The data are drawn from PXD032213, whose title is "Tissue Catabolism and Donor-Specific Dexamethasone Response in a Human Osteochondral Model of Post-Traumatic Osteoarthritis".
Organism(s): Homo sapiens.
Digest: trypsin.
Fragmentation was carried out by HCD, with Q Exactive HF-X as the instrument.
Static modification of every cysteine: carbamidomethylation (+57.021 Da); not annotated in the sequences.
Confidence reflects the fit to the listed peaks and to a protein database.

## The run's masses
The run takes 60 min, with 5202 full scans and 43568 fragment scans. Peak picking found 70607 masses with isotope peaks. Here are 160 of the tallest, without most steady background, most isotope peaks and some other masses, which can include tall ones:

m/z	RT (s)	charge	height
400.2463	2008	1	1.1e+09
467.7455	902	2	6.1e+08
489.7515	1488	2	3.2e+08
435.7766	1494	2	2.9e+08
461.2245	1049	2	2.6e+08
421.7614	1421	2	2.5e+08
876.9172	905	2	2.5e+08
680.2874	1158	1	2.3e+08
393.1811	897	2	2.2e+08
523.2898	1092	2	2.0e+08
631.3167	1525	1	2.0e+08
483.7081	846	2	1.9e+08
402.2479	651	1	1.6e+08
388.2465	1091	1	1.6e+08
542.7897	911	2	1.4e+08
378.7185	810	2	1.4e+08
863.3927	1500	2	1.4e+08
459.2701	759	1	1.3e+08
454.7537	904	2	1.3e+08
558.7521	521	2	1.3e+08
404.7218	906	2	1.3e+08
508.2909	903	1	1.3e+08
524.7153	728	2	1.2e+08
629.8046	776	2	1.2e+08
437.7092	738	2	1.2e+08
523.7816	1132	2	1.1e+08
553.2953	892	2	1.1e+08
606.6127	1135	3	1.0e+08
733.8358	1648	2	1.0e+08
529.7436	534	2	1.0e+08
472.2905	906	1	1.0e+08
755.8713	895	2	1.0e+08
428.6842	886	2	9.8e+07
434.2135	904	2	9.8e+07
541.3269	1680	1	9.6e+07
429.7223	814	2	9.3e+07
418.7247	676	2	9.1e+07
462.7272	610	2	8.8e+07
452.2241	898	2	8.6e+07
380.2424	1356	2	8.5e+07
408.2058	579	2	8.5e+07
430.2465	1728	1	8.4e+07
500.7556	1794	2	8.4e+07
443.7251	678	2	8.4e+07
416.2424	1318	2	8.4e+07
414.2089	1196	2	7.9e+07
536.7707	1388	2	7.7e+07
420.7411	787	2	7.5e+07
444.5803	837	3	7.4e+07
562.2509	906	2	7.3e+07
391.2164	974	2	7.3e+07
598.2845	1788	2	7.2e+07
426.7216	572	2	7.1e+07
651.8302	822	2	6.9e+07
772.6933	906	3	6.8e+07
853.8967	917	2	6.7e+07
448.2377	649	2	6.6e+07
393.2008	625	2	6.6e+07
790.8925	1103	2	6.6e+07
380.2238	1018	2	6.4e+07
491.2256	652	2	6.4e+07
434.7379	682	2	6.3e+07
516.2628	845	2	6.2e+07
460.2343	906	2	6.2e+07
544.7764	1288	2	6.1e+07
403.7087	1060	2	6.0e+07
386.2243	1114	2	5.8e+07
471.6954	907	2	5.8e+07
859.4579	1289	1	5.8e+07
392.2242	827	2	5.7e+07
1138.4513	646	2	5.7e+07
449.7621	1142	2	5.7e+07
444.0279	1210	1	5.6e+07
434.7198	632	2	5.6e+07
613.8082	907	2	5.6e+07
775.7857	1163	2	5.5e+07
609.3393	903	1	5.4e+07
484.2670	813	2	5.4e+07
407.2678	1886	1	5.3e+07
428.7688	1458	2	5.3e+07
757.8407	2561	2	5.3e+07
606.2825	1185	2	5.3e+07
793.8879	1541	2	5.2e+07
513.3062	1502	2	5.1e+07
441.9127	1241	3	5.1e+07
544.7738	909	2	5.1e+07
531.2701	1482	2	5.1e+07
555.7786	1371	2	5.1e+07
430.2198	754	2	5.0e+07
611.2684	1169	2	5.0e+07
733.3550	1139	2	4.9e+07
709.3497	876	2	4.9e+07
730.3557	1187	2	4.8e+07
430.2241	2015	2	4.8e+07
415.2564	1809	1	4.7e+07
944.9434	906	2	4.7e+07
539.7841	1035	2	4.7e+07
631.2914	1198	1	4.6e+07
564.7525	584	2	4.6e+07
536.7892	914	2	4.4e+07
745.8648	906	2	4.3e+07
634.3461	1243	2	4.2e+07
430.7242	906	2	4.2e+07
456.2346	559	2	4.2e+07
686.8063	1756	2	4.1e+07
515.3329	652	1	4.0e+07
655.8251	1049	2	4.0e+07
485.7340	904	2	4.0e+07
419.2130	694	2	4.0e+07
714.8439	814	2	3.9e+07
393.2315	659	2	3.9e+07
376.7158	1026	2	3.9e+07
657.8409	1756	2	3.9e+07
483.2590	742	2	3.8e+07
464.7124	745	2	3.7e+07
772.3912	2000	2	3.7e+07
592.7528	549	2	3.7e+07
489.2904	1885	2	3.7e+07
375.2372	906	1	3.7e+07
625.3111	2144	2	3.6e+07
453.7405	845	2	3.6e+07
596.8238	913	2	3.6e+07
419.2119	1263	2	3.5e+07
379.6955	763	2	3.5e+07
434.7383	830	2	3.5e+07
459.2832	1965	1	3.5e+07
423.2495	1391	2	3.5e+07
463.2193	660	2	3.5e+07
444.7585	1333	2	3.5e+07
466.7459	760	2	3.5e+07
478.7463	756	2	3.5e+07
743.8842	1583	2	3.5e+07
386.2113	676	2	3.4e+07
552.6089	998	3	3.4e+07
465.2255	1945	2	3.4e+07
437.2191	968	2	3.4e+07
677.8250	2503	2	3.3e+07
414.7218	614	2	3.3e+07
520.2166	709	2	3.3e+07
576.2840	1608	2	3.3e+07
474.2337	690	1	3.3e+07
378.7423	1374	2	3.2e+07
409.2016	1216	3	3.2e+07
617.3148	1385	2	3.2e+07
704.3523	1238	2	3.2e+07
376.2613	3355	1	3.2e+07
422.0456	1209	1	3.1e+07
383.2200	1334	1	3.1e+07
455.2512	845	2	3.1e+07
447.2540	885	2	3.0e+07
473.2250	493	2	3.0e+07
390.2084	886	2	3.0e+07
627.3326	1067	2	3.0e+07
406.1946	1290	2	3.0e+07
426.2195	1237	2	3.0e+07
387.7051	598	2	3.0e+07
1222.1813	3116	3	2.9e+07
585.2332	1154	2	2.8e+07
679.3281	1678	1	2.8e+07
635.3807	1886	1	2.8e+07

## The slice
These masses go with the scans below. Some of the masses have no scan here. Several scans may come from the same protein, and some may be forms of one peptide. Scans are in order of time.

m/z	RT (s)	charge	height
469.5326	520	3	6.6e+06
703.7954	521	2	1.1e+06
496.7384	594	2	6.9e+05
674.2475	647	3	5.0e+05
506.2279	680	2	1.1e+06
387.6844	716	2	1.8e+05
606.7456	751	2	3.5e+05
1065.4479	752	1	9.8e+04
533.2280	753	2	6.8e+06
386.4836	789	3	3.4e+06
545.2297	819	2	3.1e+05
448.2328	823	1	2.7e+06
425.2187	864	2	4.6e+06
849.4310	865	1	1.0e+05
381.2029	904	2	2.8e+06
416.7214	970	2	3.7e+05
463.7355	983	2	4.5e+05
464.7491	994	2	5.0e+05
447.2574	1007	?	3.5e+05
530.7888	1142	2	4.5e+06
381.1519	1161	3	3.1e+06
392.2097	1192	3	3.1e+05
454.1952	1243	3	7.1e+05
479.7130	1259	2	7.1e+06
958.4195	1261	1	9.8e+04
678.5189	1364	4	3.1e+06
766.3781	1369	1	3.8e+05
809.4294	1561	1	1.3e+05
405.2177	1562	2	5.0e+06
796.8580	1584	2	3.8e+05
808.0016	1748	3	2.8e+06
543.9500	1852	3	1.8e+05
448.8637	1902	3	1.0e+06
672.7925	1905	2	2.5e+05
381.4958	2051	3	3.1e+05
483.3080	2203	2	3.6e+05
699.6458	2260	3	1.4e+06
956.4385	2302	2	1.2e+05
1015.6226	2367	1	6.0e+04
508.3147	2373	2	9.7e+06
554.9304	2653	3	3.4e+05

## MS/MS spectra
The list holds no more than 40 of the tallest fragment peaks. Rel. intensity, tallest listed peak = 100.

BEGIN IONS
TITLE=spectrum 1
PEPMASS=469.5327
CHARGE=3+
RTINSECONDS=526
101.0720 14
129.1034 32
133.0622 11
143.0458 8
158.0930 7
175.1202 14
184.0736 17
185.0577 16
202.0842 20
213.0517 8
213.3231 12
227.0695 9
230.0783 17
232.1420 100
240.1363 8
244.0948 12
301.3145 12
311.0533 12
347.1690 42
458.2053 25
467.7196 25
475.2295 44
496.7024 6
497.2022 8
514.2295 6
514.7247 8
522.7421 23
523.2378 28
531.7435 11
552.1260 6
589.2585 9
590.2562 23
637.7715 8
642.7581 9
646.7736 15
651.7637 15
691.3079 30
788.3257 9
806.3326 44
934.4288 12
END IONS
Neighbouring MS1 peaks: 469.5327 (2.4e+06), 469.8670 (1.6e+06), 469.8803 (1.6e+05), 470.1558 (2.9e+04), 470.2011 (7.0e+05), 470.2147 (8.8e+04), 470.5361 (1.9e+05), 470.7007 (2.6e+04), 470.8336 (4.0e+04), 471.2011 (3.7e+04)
Peak labels: 175.1202 [y1], 232.1420 [y2], 347.1690 [y3], 475.2295 [y4], 590.2562 [y5], 691.3079 [y6], 806.3326 [y7], 934.4288 [y8], 467.7196 [y8^2], 531.7435 [y9^2], 589.2585 [y10^2], 646.7736 [y11^2], 230.0783 [b2], 158.0930 [y1-NH3], 458.2053 [y4-NH3], 788.3257 [y7-H2O], 522.7421 [y9-H2O^2], 523.2378 [y9-NH3^2], 637.7715 [y11-H2O^2], 213.0517 [b2-NH3], 202.0842 [a2], 244.0948 [DQ internal], 101.0720 [imm Q]
First choice: NDDQKDTDQDGR (prob. 99%)

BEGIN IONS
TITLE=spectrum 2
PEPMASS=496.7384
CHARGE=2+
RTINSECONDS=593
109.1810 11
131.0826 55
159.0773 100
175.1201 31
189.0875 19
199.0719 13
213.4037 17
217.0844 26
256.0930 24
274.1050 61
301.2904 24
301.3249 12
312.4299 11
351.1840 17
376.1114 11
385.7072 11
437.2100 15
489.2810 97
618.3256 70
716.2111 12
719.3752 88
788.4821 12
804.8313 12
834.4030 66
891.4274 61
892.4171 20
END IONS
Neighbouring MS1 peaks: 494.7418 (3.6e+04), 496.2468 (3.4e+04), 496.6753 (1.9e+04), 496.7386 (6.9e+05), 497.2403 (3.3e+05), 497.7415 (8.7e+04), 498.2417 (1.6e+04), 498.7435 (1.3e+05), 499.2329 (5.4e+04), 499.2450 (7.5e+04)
Peak labels: 175.1201 [y1], 489.2810 [y4], 618.3256 [y5], 719.3752 [y6], 834.4030 [y7], 891.4274 [y8], 159.0773 [b2], 274.1050 [b3], 351.1840 [y6-H2O^2], 437.2100 [y8-H2O^2], 256.0930 [b3-H2O], 131.0826 [a2], 189.0875 [DT-CO internal], 199.0719 [DT-H2O internal], 217.0844 [DT internal], 892.4171 [y8 M+1]
First choice: TGDTESQVR (prob. 99%)

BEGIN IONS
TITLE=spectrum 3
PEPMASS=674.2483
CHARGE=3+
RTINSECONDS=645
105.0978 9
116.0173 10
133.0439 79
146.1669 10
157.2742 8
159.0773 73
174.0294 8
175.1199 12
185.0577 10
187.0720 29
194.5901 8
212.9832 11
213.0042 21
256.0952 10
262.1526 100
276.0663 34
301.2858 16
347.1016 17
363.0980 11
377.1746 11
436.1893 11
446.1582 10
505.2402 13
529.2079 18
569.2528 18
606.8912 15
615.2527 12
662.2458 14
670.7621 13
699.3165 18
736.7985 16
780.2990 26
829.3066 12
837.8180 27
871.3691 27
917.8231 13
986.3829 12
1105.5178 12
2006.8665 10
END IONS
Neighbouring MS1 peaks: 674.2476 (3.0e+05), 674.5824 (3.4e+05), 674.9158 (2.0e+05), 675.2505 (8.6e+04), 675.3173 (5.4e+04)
Peak labels: 175.1199 [y1], 262.1526 [y2], 377.1746 [y3], 505.2402 [y4], 699.3165 [y6], 871.3691 [y8], 436.1893 [y8^2], 986.3829 [y9], 615.2527 [y11^2], 736.7985 [y13^2], 780.2990 [y14^2], 837.8180 [y15^2], 917.8231 [y16^2], 187.0720 [b2], 347.1016 [b3], 670.7621 [y12-NH3^2], 829.3066 [y15-NH3^2], 159.0773 [a2], 276.0663 [CD internal], 363.0980 [CDS internal], 446.1582 [DSDQ internal], 133.0439 [imm C(cam)]
First choice: DACDSDQDQDGDGHQDSR (prob. 99%)

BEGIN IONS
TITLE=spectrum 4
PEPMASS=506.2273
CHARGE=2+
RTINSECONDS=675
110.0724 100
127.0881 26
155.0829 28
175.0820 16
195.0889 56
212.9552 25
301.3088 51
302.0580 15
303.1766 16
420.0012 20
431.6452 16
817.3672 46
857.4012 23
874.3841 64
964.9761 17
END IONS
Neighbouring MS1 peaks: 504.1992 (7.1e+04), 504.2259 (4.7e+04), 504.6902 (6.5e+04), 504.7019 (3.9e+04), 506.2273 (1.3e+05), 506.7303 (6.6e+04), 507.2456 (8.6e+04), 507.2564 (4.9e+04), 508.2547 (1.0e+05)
Peak labels: 303.1766 [y2], 817.3672 [y6], 874.3841 [y7], 195.0889 [b2], 127.0881 [GP-CO internal], 155.0829 [GP internal], 110.0724 [imm H]
First choice: HGPQCEQR (prob. 90%)

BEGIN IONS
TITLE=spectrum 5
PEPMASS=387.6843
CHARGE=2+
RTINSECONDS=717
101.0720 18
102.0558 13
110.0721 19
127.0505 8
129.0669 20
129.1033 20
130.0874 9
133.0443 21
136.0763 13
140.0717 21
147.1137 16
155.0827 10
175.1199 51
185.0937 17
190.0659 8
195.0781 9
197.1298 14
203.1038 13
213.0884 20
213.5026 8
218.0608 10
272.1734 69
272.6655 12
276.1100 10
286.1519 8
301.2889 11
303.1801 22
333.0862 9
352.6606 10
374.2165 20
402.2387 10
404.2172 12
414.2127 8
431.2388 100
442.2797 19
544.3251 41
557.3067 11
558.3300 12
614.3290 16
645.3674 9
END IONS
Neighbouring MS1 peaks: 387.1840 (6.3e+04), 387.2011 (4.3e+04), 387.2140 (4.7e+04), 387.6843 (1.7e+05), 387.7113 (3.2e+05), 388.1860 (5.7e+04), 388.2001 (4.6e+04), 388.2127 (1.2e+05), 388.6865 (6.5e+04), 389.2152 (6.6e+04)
Peak labels: 175.1199 [y1], 272.1734 [y2], 442.2797 [y4], 557.3067 [y5], 614.3290 [y6], 218.0608 [b2], 333.0862 [b3], 133.0443 [a1], 190.0659 [a2]
First choice: CGDAVPR (prob. 99%)

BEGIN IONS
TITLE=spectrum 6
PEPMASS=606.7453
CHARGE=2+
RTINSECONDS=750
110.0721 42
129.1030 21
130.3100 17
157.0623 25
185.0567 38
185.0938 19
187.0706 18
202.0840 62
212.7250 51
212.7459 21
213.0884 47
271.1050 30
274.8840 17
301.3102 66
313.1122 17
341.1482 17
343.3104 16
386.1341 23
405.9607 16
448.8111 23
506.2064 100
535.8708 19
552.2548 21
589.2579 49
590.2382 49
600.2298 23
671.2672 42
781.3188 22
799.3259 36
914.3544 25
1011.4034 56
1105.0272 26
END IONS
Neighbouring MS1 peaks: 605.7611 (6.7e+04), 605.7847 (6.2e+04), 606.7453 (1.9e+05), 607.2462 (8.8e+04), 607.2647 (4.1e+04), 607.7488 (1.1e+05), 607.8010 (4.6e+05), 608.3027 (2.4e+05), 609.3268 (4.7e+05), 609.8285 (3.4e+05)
Peak labels: 271.1050 [y2], 386.1341 [y3], 600.2298 [y5], 671.2672 [y6], 799.3259 [y7], 914.3544 [y8], 1011.4034 [y9], 506.2064 [y9^2], 202.0840 [b2], 781.3188 [y7-H2O], 185.0567 [b2-NH3], 185.0938 [PD-CO internal], 187.0706 [AD internal], 213.0884 [PD internal], 341.1482 [PDQ internal], 110.0721 [imm H]
First choice: SNPDQADVDHD (prob. 99%)

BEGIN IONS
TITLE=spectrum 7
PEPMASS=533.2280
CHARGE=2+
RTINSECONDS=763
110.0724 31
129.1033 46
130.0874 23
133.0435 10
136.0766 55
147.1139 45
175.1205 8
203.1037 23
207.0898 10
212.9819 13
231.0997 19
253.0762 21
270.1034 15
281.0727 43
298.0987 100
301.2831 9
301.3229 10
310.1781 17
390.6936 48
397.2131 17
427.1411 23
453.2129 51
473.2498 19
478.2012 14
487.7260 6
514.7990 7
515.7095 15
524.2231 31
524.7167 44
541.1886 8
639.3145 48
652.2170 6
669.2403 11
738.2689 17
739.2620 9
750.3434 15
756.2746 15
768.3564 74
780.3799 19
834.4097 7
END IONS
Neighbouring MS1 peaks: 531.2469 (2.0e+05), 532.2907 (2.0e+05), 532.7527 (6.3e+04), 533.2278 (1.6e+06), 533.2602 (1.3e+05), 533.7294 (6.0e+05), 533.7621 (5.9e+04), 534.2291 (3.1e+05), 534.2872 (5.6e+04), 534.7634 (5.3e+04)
Peak labels: 147.1139 [y1], 310.1781 [y2], 397.2131 [y3], 639.3145 [y6], 768.3564 [y7], 453.2129 [y8^2], 298.0987 [b2], 427.1411 [b3], 541.1886 [b5], 669.2403 [b6], 756.2746 [b7], 129.1033 [y1-H2O], 130.0874 [y1-NH3], 750.3434 [y7-H2O], 652.2170 [b6-NH3], 738.2689 [b7-H2O], 133.0435 [a1], 270.1034 [a2], 524.2231 [precursor-H2O^2], 524.7167 [precursor-NH3^2], 110.0724 [imm H], 136.0766 [imm Y], 739.2620 [b7-H2O M+1]
First choice: CHEGGQSYK (prob. 99%)

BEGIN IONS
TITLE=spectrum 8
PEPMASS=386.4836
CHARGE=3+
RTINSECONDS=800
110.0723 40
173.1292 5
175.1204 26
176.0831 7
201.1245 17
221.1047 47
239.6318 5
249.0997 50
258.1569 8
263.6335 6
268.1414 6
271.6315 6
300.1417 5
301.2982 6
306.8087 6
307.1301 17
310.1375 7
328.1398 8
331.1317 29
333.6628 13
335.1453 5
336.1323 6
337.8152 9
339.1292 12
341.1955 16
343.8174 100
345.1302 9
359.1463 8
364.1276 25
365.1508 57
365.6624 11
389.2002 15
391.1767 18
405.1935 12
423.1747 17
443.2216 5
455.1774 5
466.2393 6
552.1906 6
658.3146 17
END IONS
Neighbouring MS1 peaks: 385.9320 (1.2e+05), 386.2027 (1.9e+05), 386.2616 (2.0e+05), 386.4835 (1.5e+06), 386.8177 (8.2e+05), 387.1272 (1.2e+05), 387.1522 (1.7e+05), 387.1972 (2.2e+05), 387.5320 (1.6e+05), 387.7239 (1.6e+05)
Peak labels: 175.1204 [y1], 455.1774 [y7^2], 249.0997 [b2], 364.1276 [b3], 552.1906 [b5], 345.1302 [b6^2], 258.1569 [y2-CH4SO], 405.1935 [y3-CH4SO], 423.1747 [y7-CH4SO^2], 221.1047 [a2], 336.1323 [a3], 365.1508 [precursor-CH4SO^3], 110.0723 [imm H]
First choice: [-17.0265]-QHDMGHM[+15.9949]M[+15.9949]R (prob. 70%) or [-17.0265]-QHDM[+15.9949]GHM[+15.9949]MR (prob. 15%) or [-17.0265]-QHDM[+15.9949]GHMM[+15.9949]R (prob. 10%)

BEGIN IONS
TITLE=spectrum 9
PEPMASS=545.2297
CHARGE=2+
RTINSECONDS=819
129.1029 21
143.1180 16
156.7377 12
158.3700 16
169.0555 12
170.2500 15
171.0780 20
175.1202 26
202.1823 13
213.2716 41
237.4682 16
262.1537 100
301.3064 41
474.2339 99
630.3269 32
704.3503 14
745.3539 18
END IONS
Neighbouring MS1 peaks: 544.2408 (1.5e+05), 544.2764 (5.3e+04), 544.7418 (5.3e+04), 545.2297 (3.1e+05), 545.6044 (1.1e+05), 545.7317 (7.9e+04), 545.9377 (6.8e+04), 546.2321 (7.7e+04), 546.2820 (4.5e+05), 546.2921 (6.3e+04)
Peak labels: 175.1202 [y1], 262.1537 [y2], 474.2339 [y4], 630.3269 [y6], 745.3539 [y7]
First choice: DDNDGVPDSR (prob. 99%)

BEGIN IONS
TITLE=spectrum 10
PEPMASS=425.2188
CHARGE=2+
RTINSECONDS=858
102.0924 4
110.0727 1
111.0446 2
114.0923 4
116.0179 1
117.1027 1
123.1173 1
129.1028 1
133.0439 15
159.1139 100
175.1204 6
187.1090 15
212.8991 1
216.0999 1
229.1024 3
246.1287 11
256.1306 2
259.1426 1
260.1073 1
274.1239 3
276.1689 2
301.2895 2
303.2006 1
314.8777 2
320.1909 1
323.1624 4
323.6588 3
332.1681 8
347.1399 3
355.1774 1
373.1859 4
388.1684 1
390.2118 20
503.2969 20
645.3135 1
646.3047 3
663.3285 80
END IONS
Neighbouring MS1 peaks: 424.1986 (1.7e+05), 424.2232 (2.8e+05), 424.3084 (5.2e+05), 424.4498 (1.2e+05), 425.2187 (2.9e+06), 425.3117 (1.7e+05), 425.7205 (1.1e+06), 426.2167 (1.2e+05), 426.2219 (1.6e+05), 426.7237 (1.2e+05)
Peak labels: 175.1204 [y1], 276.1689 [y2], 390.2118 [y3], 503.2969 [y4], 663.3285 [y5], 332.1681 [y5^2], 187.1090 [b2], 347.1399 [b3], 259.1426 [y2-NH3], 373.1859 [y3-NH3], 645.3135 [y5-H2O], 646.3047 [y5-NH3], 323.1624 [y5-H2O^2], 323.6588 [y5-NH3^2], 159.1139 [a2], 216.0999 [NT internal], 246.1287 [CI-CO internal], 260.1073 [VC internal], 274.1239 [CI internal], 388.1684 [CIN internal], 133.0439 [imm C(cam)]
First choice: SVCINTR (prob. 99%)

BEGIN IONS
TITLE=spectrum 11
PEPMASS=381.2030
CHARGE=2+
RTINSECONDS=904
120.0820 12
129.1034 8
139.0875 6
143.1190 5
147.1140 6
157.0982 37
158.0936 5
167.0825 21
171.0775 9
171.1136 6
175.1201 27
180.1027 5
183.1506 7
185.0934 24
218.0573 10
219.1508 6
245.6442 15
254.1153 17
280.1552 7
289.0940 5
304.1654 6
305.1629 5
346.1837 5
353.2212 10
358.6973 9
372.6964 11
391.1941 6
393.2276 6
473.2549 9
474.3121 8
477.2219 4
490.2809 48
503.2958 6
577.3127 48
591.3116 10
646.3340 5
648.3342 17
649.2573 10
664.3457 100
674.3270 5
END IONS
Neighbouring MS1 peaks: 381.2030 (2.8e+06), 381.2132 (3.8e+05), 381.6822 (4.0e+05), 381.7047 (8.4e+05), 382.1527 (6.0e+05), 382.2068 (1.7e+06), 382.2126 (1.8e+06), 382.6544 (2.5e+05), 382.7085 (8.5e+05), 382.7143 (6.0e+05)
Peak labels: 175.1201 [y1], 393.2276 [y3], 490.2809 [y4], 245.6442 [y4^2], 577.3127 [y5], 664.3457 [y6], 185.0934 [b2], 158.0936 [y1-NH3], 305.1629 [y2-NH3], 473.2549 [y4-NH3], 280.1552 [y5-H2O^2], 646.3340 [y6-H2O], 167.0825 [b2-H2O], 254.1153 [b3-H2O], 157.0982 [a2], 120.0820 [imm F]
First choice: PSSPAFR (prob. 99%)

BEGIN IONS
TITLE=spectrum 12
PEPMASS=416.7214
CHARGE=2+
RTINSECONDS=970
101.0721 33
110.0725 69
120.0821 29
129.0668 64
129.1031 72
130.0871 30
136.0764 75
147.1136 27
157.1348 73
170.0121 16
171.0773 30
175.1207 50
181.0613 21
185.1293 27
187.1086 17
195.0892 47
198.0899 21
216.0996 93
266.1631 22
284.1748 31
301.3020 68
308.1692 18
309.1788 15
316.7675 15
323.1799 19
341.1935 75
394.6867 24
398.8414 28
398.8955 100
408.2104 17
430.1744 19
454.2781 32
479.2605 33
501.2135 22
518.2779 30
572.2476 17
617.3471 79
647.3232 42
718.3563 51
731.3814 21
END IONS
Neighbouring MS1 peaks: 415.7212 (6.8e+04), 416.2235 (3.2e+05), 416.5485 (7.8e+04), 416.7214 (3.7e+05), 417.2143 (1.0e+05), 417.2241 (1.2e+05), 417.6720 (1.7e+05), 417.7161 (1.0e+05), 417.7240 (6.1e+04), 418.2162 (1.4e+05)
Peak labels: 147.1136 [y1], 284.1748 [y2], 341.1935 [y3], 454.2781 [y4], 617.3471 [y5], 309.1788 [y5^2], 731.3814 [y6], 216.0996 [b2], 129.1031 [y1-H2O], 130.0871 [y1-NH3], 266.1631 [y2-H2O], 323.1799 [y3-H2O], 198.0899 [b2-H2O], 408.2104 [precursor-NH3^2], 308.1692 [IGH internal], 110.0725 [imm H], 136.0764 [imm Y]
First choice: TNYIGHK (prob. 98%)

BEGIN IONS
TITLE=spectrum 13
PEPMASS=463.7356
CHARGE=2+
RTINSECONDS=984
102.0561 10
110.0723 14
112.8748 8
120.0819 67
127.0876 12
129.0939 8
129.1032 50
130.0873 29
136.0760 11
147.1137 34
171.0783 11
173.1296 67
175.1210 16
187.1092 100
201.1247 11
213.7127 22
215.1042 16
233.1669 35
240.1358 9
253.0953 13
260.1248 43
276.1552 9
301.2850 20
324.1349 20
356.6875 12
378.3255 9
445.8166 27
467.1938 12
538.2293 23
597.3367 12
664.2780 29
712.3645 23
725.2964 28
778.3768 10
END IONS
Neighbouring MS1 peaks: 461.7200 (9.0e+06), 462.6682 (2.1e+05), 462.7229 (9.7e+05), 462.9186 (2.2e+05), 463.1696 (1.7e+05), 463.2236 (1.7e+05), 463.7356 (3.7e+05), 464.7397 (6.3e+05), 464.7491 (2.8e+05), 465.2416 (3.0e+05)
Peak labels: 147.1137 [y1], 276.1552 [y2], 597.3367 [y5], 712.3645 [y6], 356.6875 [y6^2], 215.1042 [b2], 467.1938 [b4], 538.2293 [b5], 129.1032 [y1-H2O], 130.0873 [y1-NH3], 187.1092 [a2], 324.1349 [DHA internal], 102.0561 [imm E], 110.0723 [imm H]
First choice: DVDHAIEK (prob. 99%)

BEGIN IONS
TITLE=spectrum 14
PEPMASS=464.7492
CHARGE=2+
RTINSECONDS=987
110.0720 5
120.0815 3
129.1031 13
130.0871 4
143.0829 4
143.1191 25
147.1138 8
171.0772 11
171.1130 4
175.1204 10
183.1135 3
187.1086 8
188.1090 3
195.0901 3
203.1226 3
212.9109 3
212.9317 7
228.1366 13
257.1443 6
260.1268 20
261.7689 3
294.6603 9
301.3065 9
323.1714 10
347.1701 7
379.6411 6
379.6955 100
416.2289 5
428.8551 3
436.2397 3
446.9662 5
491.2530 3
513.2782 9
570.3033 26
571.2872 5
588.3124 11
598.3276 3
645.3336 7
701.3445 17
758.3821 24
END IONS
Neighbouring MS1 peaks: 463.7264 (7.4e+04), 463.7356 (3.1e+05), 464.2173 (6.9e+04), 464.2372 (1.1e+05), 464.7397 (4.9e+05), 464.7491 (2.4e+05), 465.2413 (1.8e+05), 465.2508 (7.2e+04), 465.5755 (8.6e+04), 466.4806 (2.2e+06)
Peak labels: nothing assigned
First choice: not identified
Part of the spectrum fits: AGVMGPPGSR (2+, m/z 464.74): 175.1204 [y1], 228.1366 [b3], 416.2289 [y4], 513.2782 [y5], 570.3033 [y6], 701.3445 [y7]

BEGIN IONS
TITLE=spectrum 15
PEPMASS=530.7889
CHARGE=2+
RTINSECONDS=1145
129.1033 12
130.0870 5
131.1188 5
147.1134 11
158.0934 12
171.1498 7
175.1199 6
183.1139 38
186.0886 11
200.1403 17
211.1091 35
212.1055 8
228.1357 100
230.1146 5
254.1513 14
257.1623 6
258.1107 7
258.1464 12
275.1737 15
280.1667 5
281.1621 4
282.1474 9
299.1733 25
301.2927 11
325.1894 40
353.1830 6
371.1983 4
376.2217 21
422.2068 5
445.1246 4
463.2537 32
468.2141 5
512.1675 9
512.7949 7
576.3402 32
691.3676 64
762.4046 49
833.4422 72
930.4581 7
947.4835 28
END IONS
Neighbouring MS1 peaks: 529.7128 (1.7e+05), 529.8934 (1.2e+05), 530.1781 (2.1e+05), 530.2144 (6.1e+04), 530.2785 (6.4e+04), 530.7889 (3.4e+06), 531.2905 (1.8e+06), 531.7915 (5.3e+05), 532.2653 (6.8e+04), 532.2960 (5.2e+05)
Peak labels: 147.1134 [y1], 275.1737 [y2], 376.2217 [y3], 463.2537 [y4], 576.3402 [y5], 691.3676 [y6], 762.4046 [y7], 833.4422 [y8], 947.4835 [y9], 228.1357 [b2], 299.1733 [b3], 129.1033 [y1-H2O], 130.0870 [y1-NH3], 257.1623 [y2-H2O], 258.1464 [y2-NH3], 930.4581 [y9-NH3], 211.1091 [b2-NH3], 281.1621 [b3-H2O], 282.1474 [b3-NH3], 353.1830 [b4-NH3], 468.2141 [b5-NH3], 200.1403 [a2], 158.0934 [NA-CO internal], 186.0886 [NA internal], 212.1055 [TQ-H2O internal], 230.1146 [TQ internal], 258.1107 [AAD internal], 371.1983 [AADL internal]
First choice: LNAADLSTQK (prob. 99%)

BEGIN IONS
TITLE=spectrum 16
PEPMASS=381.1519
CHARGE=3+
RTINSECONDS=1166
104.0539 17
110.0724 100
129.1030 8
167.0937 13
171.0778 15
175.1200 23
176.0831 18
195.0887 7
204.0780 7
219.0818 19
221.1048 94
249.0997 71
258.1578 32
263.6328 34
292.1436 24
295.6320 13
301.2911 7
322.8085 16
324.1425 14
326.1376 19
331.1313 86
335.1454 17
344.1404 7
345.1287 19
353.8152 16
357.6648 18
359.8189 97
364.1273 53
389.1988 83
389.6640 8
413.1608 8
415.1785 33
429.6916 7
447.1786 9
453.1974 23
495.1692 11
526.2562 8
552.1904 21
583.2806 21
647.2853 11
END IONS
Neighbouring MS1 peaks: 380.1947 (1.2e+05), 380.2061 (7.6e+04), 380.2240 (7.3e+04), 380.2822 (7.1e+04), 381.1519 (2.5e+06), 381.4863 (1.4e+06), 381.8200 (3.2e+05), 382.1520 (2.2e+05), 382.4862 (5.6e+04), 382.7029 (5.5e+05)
Peak labels: 175.1200 [y1], 453.1974 [y3], 295.6320 [y4^2], 647.2853 [y5], 324.1425 [y5^2], 389.6640 [y6^2], 447.1786 [y7^2], 344.1404 [y8^3], 249.0997 [b2], 364.1273 [b3], 495.1692 [b4], 552.1904 [b5], 345.1287 [b6^2], 389.1988 [y3-CH4SO], 526.2562 [y4-CH4SO], 263.6328 [y4-CH4SO^2], 583.2806 [y5-CH4SO], 292.1436 [y5-CH4SO^2], 357.6648 [y6-CH4SO^2], 415.1785 [y7-CH4SO^2], 221.1048 [a2], 359.8189 [precursor-CH4SO^3], 167.0937 [GH-CO internal], 195.0887 [GH internal], 104.0539 [imm M], 110.0724 [imm H]
First choice: [-17.0265]-QHDMGHM[+15.9949]MR (prob. 55%) or [-17.0265]-QHDMGHMM[+15.9949]R (prob. 40%)

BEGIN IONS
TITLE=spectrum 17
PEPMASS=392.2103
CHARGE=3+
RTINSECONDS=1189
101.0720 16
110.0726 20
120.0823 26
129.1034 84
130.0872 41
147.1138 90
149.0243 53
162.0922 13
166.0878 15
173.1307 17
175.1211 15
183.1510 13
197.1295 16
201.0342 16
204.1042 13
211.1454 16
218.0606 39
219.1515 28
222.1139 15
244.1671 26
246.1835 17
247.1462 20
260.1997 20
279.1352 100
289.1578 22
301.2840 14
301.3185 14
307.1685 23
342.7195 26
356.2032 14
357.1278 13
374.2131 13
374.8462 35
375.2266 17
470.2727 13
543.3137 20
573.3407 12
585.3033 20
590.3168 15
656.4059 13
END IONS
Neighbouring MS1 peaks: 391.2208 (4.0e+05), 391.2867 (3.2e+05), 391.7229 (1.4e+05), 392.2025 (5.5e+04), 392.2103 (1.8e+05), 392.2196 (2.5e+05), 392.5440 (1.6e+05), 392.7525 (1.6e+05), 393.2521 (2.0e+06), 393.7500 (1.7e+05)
Peak labels: 147.1138 [y1], 260.1997 [y2], 375.2266 [y3], 590.3168 [y5], 470.2727 [b4], 585.3033 [b5], 129.1034 [y1-H2O], 130.0872 [y1-NH3], 101.0720 [imm Q]
First choice: LREADSQDLK (prob. 99%)

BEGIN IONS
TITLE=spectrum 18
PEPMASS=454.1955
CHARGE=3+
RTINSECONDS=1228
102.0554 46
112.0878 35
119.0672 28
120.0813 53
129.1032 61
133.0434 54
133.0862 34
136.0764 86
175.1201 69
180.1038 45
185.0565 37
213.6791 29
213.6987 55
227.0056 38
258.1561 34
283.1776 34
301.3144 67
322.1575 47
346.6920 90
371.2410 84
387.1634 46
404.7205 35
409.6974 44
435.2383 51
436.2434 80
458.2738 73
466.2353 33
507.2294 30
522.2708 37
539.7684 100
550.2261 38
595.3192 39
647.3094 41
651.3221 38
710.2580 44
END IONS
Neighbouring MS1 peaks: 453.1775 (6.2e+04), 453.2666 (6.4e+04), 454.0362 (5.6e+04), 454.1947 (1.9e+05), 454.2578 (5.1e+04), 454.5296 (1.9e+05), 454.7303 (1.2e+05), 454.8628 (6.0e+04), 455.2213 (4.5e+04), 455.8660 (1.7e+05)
Peak labels: 175.1201 [y1], 322.1575 [y2], 435.2383 [y3], 522.2708 [y4], 651.3221 [y5], 387.1634 [b3], 550.2261 [b4], 710.2580 [b5], 258.1561 [y2-CH4SO], 371.2410 [y3-CH4SO], 458.2738 [y4-CH4SO], 102.0554 [imm E], 112.0878 [imm R-NH3], 133.0434 [imm C(cam)], 136.0764 [imm Y]
First choice: DDRYCESIM[+15.9949]R (prob. 99%)

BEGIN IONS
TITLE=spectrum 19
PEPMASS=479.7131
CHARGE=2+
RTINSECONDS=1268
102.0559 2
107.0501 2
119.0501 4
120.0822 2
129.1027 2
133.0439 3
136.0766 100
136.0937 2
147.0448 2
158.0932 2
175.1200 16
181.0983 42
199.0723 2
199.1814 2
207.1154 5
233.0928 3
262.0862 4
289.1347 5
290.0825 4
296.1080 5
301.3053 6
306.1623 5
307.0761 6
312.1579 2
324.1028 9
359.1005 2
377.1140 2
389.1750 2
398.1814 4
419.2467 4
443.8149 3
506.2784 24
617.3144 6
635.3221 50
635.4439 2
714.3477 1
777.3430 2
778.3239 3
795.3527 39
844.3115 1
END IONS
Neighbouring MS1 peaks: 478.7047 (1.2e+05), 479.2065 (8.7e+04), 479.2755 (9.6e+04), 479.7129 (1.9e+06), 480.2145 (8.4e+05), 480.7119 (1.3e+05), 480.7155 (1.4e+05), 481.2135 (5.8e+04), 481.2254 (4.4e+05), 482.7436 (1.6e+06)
Peak labels: 175.1200 [y1], 306.1623 [y2], 419.2467 [y3], 506.2784 [y4], 635.3221 [y5], 795.3527 [y6], 398.1814 [y6^2], 324.1028 [b2], 158.0932 [y1-NH3], 289.1347 [y2-NH3], 617.3144 [y5-H2O], 777.3430 [y6-H2O], 778.3239 [y6-NH3], 389.1750 [y6-H2O^2], 296.1080 [a2], 262.0862 [CE-CO internal], 290.0825 [CE internal], 359.1005 [CES-H2O internal], 377.1140 [CES internal], 102.0559 [imm E], 133.0439 [imm C(cam)], 136.0766 [imm Y]
First choice: YCESIMR (prob. 99%)

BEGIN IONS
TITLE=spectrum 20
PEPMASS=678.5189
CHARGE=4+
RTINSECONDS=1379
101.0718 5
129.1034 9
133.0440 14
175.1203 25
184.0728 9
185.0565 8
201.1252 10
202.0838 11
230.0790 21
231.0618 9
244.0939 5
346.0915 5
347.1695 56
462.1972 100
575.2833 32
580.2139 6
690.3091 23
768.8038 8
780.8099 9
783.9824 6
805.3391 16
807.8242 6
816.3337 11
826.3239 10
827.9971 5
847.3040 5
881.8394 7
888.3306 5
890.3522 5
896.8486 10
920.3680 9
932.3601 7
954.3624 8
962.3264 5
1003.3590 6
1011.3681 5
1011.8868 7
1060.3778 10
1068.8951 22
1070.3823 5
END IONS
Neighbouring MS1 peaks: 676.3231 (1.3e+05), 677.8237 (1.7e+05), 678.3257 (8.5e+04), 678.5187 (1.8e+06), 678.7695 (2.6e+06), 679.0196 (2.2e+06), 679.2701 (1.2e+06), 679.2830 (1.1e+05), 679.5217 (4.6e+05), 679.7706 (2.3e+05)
Peak labels: 175.1203 [y1], 347.1695 [y3], 462.1972 [y4], 575.2833 [y5], 690.3091 [y6], 805.3391 [y7], 920.3680 [y8], 768.8038 [y14^2], 826.3239 [y15^2], 890.3522 [y16^2], 827.9971 [y22^3], 230.0790 [b2], 932.3601 [b8], 780.8099 [b14^2], 816.3337 [b15^2], 1011.3681 [b18^2], 1068.8951 [b19^2], 881.8394 [y16-NH3^2], 807.8242 [b15-NH3^2], 1060.3778 [b19-NH3^2], 202.0838 [a2], 231.0618 [DD internal], 244.0939 [DQ internal], 346.0915 [DDD internal], 101.0718 [imm Q], 133.0440 [imm C(cam)], 1011.8868 [b18^2 M+1]
First choice: NDDQKDTDQDGRGDACDDDIDGDR (prob. 99%)

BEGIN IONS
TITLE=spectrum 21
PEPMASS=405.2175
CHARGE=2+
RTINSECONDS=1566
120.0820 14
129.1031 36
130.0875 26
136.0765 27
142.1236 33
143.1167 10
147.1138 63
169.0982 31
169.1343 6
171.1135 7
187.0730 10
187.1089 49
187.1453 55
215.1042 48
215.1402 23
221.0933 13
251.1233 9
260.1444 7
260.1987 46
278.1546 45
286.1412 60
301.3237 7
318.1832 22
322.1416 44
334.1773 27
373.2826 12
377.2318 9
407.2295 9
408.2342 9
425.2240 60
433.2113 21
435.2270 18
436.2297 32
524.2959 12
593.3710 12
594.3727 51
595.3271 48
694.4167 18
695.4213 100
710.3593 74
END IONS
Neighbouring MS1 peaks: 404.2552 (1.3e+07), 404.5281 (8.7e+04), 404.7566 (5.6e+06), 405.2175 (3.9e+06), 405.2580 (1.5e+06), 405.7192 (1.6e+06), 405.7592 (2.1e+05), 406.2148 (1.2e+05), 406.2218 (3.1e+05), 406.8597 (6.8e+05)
Peak labels: 147.1138 [y1], 278.1546 [y2], 425.2240 [y3], 524.2959 [y4], 595.3271 [y5], 710.3593 [y6], 215.1042 [b2], 286.1412 [b3], 129.1031 [y1-H2O], 130.0875 [y1-NH3], 260.1444 [y2-H2O], 187.1089 [a2], 143.1167 [AV-CO internal], 171.1135 [AV internal], 187.0730 [DA internal], 318.1832 [AVF internal], 433.2113 [DAVF internal], 120.0820 [imm F]
First choice: VDAVFMK (prob. 99%)

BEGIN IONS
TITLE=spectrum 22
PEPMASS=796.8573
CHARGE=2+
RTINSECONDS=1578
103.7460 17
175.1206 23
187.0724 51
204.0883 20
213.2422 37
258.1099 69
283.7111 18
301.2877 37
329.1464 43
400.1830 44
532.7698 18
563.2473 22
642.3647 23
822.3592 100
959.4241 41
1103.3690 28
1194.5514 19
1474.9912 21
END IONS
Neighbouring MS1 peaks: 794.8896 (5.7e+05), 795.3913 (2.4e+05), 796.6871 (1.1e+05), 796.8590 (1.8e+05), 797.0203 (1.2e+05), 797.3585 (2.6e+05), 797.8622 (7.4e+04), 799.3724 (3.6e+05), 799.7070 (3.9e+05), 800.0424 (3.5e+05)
Peak labels: 175.1206 [y1], 822.3592 [y6], 959.4241 [y7], 187.0724 [b2], 258.1099 [b3], 329.1464 [b4], 400.1830 [b5], 563.2473 [b6]
First choice: DAAAAYAHPEYEER (prob. 99%)

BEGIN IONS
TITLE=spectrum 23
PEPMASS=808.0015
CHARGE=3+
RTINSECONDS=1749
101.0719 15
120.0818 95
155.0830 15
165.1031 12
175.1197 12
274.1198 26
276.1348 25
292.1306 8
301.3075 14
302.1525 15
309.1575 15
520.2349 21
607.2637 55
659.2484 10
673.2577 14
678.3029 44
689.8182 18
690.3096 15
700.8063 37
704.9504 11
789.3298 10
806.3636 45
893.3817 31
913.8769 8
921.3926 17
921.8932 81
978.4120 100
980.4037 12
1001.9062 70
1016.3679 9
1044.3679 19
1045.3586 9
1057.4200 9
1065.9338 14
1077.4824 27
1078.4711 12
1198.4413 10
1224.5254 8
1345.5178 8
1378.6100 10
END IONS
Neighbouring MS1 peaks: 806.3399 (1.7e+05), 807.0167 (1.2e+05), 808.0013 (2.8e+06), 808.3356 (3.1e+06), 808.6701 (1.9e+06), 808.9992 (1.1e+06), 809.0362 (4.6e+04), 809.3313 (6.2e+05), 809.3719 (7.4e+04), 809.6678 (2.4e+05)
Peak labels: nothing assigned
First choice: unidentified

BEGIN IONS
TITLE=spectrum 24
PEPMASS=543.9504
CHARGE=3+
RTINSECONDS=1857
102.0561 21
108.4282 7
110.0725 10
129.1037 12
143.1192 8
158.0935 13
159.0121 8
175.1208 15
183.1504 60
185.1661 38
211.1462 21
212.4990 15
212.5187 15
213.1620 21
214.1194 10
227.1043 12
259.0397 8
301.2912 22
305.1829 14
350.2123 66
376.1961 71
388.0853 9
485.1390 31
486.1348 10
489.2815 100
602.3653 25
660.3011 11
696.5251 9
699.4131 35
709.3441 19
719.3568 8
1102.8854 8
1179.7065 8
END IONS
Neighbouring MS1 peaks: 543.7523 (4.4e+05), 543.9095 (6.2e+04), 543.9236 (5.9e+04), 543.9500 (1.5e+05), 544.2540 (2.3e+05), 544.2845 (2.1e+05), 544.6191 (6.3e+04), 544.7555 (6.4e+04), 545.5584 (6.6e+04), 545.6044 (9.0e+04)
Peak labels: nothing assigned
First choice: no reliable match

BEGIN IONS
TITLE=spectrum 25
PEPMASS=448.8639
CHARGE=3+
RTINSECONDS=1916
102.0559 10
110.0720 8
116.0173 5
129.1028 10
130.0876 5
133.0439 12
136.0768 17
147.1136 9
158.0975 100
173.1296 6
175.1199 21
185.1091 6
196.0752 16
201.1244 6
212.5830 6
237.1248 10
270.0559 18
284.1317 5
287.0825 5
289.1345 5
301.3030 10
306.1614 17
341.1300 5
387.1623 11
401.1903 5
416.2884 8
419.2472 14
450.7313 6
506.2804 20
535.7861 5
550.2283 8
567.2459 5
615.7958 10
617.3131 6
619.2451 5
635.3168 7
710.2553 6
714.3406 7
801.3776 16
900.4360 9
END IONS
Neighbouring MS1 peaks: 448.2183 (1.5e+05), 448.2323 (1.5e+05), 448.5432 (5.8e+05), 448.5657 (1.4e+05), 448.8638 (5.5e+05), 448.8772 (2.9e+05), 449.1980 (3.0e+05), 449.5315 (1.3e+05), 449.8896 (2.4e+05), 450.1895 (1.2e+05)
Compared with scan 18, the neutral mass is about 15.99 Da lighter. The peaks in common include that scan's b3, b4, b5 and y1. Moved by the same mass: scan 18's y2 to 306.1614, y3 to 419.2472, y4 to 506.2804, y5 to 635.3168.
Peak labels: 175.1199 [y1], 306.1614 [y2], 419.2472 [y3], 506.2804 [y4], 635.3168 [y5], 387.1623 [b3], 550.2283 [b4], 710.2553 [b5], 158.0975 [y1-NH3], 289.1345 [y2-NH3], 617.3131 [y5-H2O], 173.1296 [SI-CO internal], 201.1244 [SI internal], 102.0559 [imm E], 133.0439 [imm C(cam)], 136.0768 [imm Y]
First choice: DDRYCESIMR (prob. 99%)

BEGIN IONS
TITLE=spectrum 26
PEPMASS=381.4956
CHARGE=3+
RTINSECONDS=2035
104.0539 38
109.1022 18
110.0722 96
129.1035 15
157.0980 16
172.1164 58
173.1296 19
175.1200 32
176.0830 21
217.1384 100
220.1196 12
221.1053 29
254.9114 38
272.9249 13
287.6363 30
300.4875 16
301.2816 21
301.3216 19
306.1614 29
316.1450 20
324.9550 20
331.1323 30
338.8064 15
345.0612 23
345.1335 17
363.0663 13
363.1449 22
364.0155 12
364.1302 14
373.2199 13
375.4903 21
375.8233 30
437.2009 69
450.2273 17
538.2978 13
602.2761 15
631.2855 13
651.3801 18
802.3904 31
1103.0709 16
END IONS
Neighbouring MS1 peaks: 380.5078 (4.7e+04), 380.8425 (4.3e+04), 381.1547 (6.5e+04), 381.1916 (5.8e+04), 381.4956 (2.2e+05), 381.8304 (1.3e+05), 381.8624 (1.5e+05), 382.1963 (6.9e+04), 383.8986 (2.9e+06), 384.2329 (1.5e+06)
Peak labels: 175.1200 [y1], 306.1614 [y2], 437.2009 [y3], 287.6363 [y4^2], 631.2855 [y5], 316.1450 [y5^2], 338.8064 [y8^3], 363.1449 [b3-H2O], 364.1302 [b3-NH3], 345.1335 [b6-NH3^2], 375.4903 [precursor-H2O^3], 375.8233 [precursor-NH3^3], 104.0539 [imm M], 110.0722 [imm H]
First choice: QHDMGHMMR (prob. 99%)

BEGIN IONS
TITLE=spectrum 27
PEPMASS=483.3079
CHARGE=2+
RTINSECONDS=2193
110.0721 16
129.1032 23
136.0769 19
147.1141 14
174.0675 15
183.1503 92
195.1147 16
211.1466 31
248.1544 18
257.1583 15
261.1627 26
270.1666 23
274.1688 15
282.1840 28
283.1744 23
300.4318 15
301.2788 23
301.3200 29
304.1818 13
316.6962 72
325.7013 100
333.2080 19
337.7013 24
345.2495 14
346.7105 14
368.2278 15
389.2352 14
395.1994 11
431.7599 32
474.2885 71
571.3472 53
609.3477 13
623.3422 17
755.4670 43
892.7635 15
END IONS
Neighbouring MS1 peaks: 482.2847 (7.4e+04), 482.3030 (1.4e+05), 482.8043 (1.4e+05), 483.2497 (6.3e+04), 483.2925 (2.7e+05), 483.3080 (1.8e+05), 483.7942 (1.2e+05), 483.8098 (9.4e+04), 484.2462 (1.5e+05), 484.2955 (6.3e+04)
Peak labels: 147.1141 [y1], 345.2495 [y3], 474.2885 [y4], 571.3472 [y5], 755.4670 [y7], 211.1466 [b2], 282.1840 [b3], 129.1032 [y1-H2O], 183.1503 [a2]
First choice: PLALPEVVK (prob. 99%)

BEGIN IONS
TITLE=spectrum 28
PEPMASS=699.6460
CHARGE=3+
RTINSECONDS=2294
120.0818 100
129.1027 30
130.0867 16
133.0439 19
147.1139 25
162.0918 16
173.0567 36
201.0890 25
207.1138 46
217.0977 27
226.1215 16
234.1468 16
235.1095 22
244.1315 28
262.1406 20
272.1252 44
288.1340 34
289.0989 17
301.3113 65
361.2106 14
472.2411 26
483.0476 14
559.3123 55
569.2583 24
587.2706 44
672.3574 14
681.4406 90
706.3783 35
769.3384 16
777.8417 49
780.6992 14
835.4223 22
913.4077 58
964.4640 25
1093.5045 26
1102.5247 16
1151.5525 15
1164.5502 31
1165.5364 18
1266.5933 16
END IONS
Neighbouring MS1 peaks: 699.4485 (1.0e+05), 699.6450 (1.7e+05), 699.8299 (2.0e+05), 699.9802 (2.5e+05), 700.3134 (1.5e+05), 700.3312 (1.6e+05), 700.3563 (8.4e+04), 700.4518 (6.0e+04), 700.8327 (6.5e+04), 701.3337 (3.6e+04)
Peak labels: 147.1139 [y1], 262.1406 [y2], 361.2106 [y3], 1151.5525 [y10], 1266.5933 [y11], 777.8417 [y13^2], 913.4077 [y16^2], 173.0567 [b2], 272.1252 [b3], 129.1027 [y1-H2O], 130.0867 [y1-NH3], 769.3384 [y13-NH3^2], 244.1315 [a3], 120.0818 [imm F], 133.0439 [imm C(cam)]
First choice: DGVGDVCQDDFDADKVVDK (prob. 90%)

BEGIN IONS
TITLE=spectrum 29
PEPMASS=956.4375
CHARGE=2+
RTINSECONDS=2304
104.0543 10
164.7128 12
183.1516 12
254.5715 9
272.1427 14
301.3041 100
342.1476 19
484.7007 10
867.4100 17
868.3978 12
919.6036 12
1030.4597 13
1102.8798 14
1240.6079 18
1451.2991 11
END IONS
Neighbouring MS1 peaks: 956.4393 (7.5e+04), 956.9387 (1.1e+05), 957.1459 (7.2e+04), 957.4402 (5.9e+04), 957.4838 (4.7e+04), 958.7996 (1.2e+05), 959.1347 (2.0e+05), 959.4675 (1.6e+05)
Peak labels: 867.4100 [y8], 1030.4597 [y9], 1240.6079 [y11], 342.1476 [b3], 272.1427 [y3-NH3], 104.0543 [imm M]
First choice: [-17.0265]-QVMADSGPIYDQTYAGGR (prob. 60%)

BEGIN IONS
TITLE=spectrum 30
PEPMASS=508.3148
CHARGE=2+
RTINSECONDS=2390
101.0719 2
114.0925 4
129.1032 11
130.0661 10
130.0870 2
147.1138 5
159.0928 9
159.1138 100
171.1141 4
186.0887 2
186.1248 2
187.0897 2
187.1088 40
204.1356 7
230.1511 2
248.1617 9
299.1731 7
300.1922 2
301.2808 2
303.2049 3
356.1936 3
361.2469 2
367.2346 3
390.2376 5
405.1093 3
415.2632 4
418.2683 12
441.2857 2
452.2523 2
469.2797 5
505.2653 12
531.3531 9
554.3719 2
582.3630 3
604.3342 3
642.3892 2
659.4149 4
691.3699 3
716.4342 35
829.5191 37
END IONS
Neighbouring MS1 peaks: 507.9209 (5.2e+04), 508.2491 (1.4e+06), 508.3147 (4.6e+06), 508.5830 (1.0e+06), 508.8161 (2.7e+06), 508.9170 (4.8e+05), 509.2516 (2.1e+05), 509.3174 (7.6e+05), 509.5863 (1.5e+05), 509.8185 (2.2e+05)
Peak labels: 147.1138 [y1], 248.1617 [y2], 361.2469 [y3], 418.2683 [y4], 531.3531 [y5], 659.4149 [y6], 716.4342 [y7], 829.5191 [y8], 415.2632 [y8^2], 187.1088 [b2], 300.1922 [b3], 129.1032 [y1-H2O], 130.0870 [y1-NH3], 230.1511 [y2-H2O], 642.3892 [y6-NH3], 159.1138 [a2], 171.1141 [LG internal], 186.0887 [GQ internal], 299.1731 [LGQ internal], 356.1936 [GQLG internal], 101.0719 [imm Q]
First choice: SVLGQLGITK (prob. 99%)

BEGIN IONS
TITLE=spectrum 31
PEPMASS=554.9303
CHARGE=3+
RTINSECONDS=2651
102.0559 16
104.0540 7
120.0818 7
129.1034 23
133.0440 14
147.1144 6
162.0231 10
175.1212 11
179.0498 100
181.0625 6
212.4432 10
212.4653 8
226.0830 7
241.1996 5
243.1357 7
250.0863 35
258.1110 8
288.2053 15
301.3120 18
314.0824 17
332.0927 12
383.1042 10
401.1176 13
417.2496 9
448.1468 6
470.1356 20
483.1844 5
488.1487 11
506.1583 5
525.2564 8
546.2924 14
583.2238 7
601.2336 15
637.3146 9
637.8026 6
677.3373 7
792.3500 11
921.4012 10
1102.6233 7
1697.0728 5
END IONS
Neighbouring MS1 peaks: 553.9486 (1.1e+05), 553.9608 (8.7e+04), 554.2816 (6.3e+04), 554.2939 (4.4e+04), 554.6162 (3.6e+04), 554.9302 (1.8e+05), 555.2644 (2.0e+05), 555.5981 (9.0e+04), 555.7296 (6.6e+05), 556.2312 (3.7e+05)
Peak labels: 175.1212 [y1], 288.2053 [y2], 417.2496 [y3], 546.2924 [y4], 677.3373 [y5], 792.3500 [y6], 921.4012 [y7], 525.2564 [y8^2], 637.3146 [y10-NH3^2], 226.0830 [b2-H2O], 483.1844 [b4-H2O], 102.0559 [a1], 104.0540 [imm M]
First choice: ENEQIKEDMEEIR (prob. 99%)

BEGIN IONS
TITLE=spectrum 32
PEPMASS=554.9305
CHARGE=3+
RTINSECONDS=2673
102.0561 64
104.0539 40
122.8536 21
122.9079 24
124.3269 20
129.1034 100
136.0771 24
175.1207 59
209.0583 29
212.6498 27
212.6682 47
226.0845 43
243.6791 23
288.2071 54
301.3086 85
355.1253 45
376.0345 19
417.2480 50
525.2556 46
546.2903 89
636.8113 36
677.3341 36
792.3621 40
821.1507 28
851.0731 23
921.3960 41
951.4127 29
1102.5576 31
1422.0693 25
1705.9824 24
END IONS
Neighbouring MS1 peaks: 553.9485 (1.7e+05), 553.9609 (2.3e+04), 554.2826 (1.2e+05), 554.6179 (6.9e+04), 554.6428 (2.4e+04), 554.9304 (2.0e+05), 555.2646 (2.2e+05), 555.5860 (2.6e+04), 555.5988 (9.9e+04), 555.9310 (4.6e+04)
Same precursor as scan 31 and at about the same time. The peaks in common include that scan's y1, y2, y3, y4, y5, y6, y7 and y8^2.
Peak labels: 175.1207 [y1], 288.2071 [y2], 417.2480 [y3], 546.2903 [y4], 677.3341 [y5], 792.3621 [y6], 921.3960 [y7], 525.2556 [y8^2], 636.8113 [y10-H2O^2], 226.0845 [b2-H2O], 355.1253 [b3-H2O], 102.0561 [a1], 104.0539 [imm M]
First choice: ENEQIKEDMEEIR (prob. 99%)

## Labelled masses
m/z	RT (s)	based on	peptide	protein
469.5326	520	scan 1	NDDQKDTDQDGR	COMP
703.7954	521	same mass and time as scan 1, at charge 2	NDDQKDTDQDGR	COMP
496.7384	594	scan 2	TGDTESQVR	COMP
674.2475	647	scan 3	DACDSDQDQDGDGHQDSR	COMP
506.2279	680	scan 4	HGPQCEQR	MEGF10
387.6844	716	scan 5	CGDAVPR	PGF (or a close relative)
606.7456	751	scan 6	SNPDQADVDHD	COMP
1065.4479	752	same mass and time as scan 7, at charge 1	CHEGGQSYK	FN1
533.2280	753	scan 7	CHEGGQSYK	FN1
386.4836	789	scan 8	[-17.0265]-QHDMGHM[+15.9949]M[+15.9949]R (site uncertain)	FN1
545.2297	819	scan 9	DDNDGVPDSR	COMP
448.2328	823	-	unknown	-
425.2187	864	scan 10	SVCINTR	COMP
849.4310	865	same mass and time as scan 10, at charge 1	SVCINTR	COMP
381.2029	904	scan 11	PSSPAFR	THBS1
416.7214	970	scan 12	TNYIGHK	THBS1
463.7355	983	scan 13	DVDHAIEK	MMP1
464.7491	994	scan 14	unknown	-
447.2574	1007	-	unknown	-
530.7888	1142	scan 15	LNAADLSTQK	OLFML2B
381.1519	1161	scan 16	[-17.0265]-QHDMGHM[+15.9949]MR (site uncertain)	FN1
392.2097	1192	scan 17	LREADSQDLK	OLFML2B
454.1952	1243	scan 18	DDRYCESIM[+15.9949]R	ANG
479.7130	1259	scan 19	YCESIMR	ANG
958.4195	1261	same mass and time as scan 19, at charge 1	YCESIMR	ANG
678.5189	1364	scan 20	NDDQKDTDQDGRGDACDDDIDGDR	COMP
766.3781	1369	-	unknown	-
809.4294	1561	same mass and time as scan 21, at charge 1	VDAVFMK	MMP1
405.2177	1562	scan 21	VDAVFMK	MMP1
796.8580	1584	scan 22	DAAAAYAHPEYEER	OLFML2B
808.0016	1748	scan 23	unknown	-
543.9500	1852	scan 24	unknown	-
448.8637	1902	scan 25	DDRYCESIMR	ANG
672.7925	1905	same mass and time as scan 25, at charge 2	DDRYCESIMR	ANG
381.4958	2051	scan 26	QHDMGHMMR	FN1
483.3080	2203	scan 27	PLALPEVVK	OLFML2B
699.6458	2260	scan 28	DGVGDVCQDDFDADKVVDK	COMP
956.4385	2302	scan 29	[-17.0265]-QVMADSGPIYDQTYAGGR (uncertain)	THBS2, if the peptide is right
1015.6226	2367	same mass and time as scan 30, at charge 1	SVLGQLGITK	SERPINA1
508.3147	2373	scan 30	SVLGQLGITK	SERPINA1
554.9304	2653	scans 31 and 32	ENEQIKEDMEEIR	OLFML2B

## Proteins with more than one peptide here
- Scans 1, 2, 3, 6, 9, 10, 20 and 28: 8 peptides of Cartilage oligomeric matrix protein (COMP, P49747). These scans cover residues 195-201, 356-379, 414-424, 428-445, 472-481, 498-516 and 657-665 of its 757 residues.
- Scans 7, 8, 16 and 26: 2 peptides of Fibronectin (FN1, P02751). These scans cover residues 141-149 and 487-495 of its 2477 residues.
- Scans 11 and 12: 2 peptides of Thrombospondin-1 (THBS1, P07996). These scans cover residues 54-60 and 256-262 of its 1170 residues.
- Scans 13 and 21: 2 peptides of Interstitial collagenase (MMP1, P03956). These scans cover residues 129-136 and 426-432 of its 469 residues.
- Scans 15, 17, 22, 27, 31 and 32: 5 peptides of Olfactomedin-like protein 2B (OLFML2B, Q68BL8). These scans cover residues 137-146, 191-203, 232-245, 266-274 and 651-660 of its 750 residues.
- Scans 18, 19 and 25: 2 peptides of Angiogenin (ANG, P03950). These scans cover residues 46-55 of its 147 residues.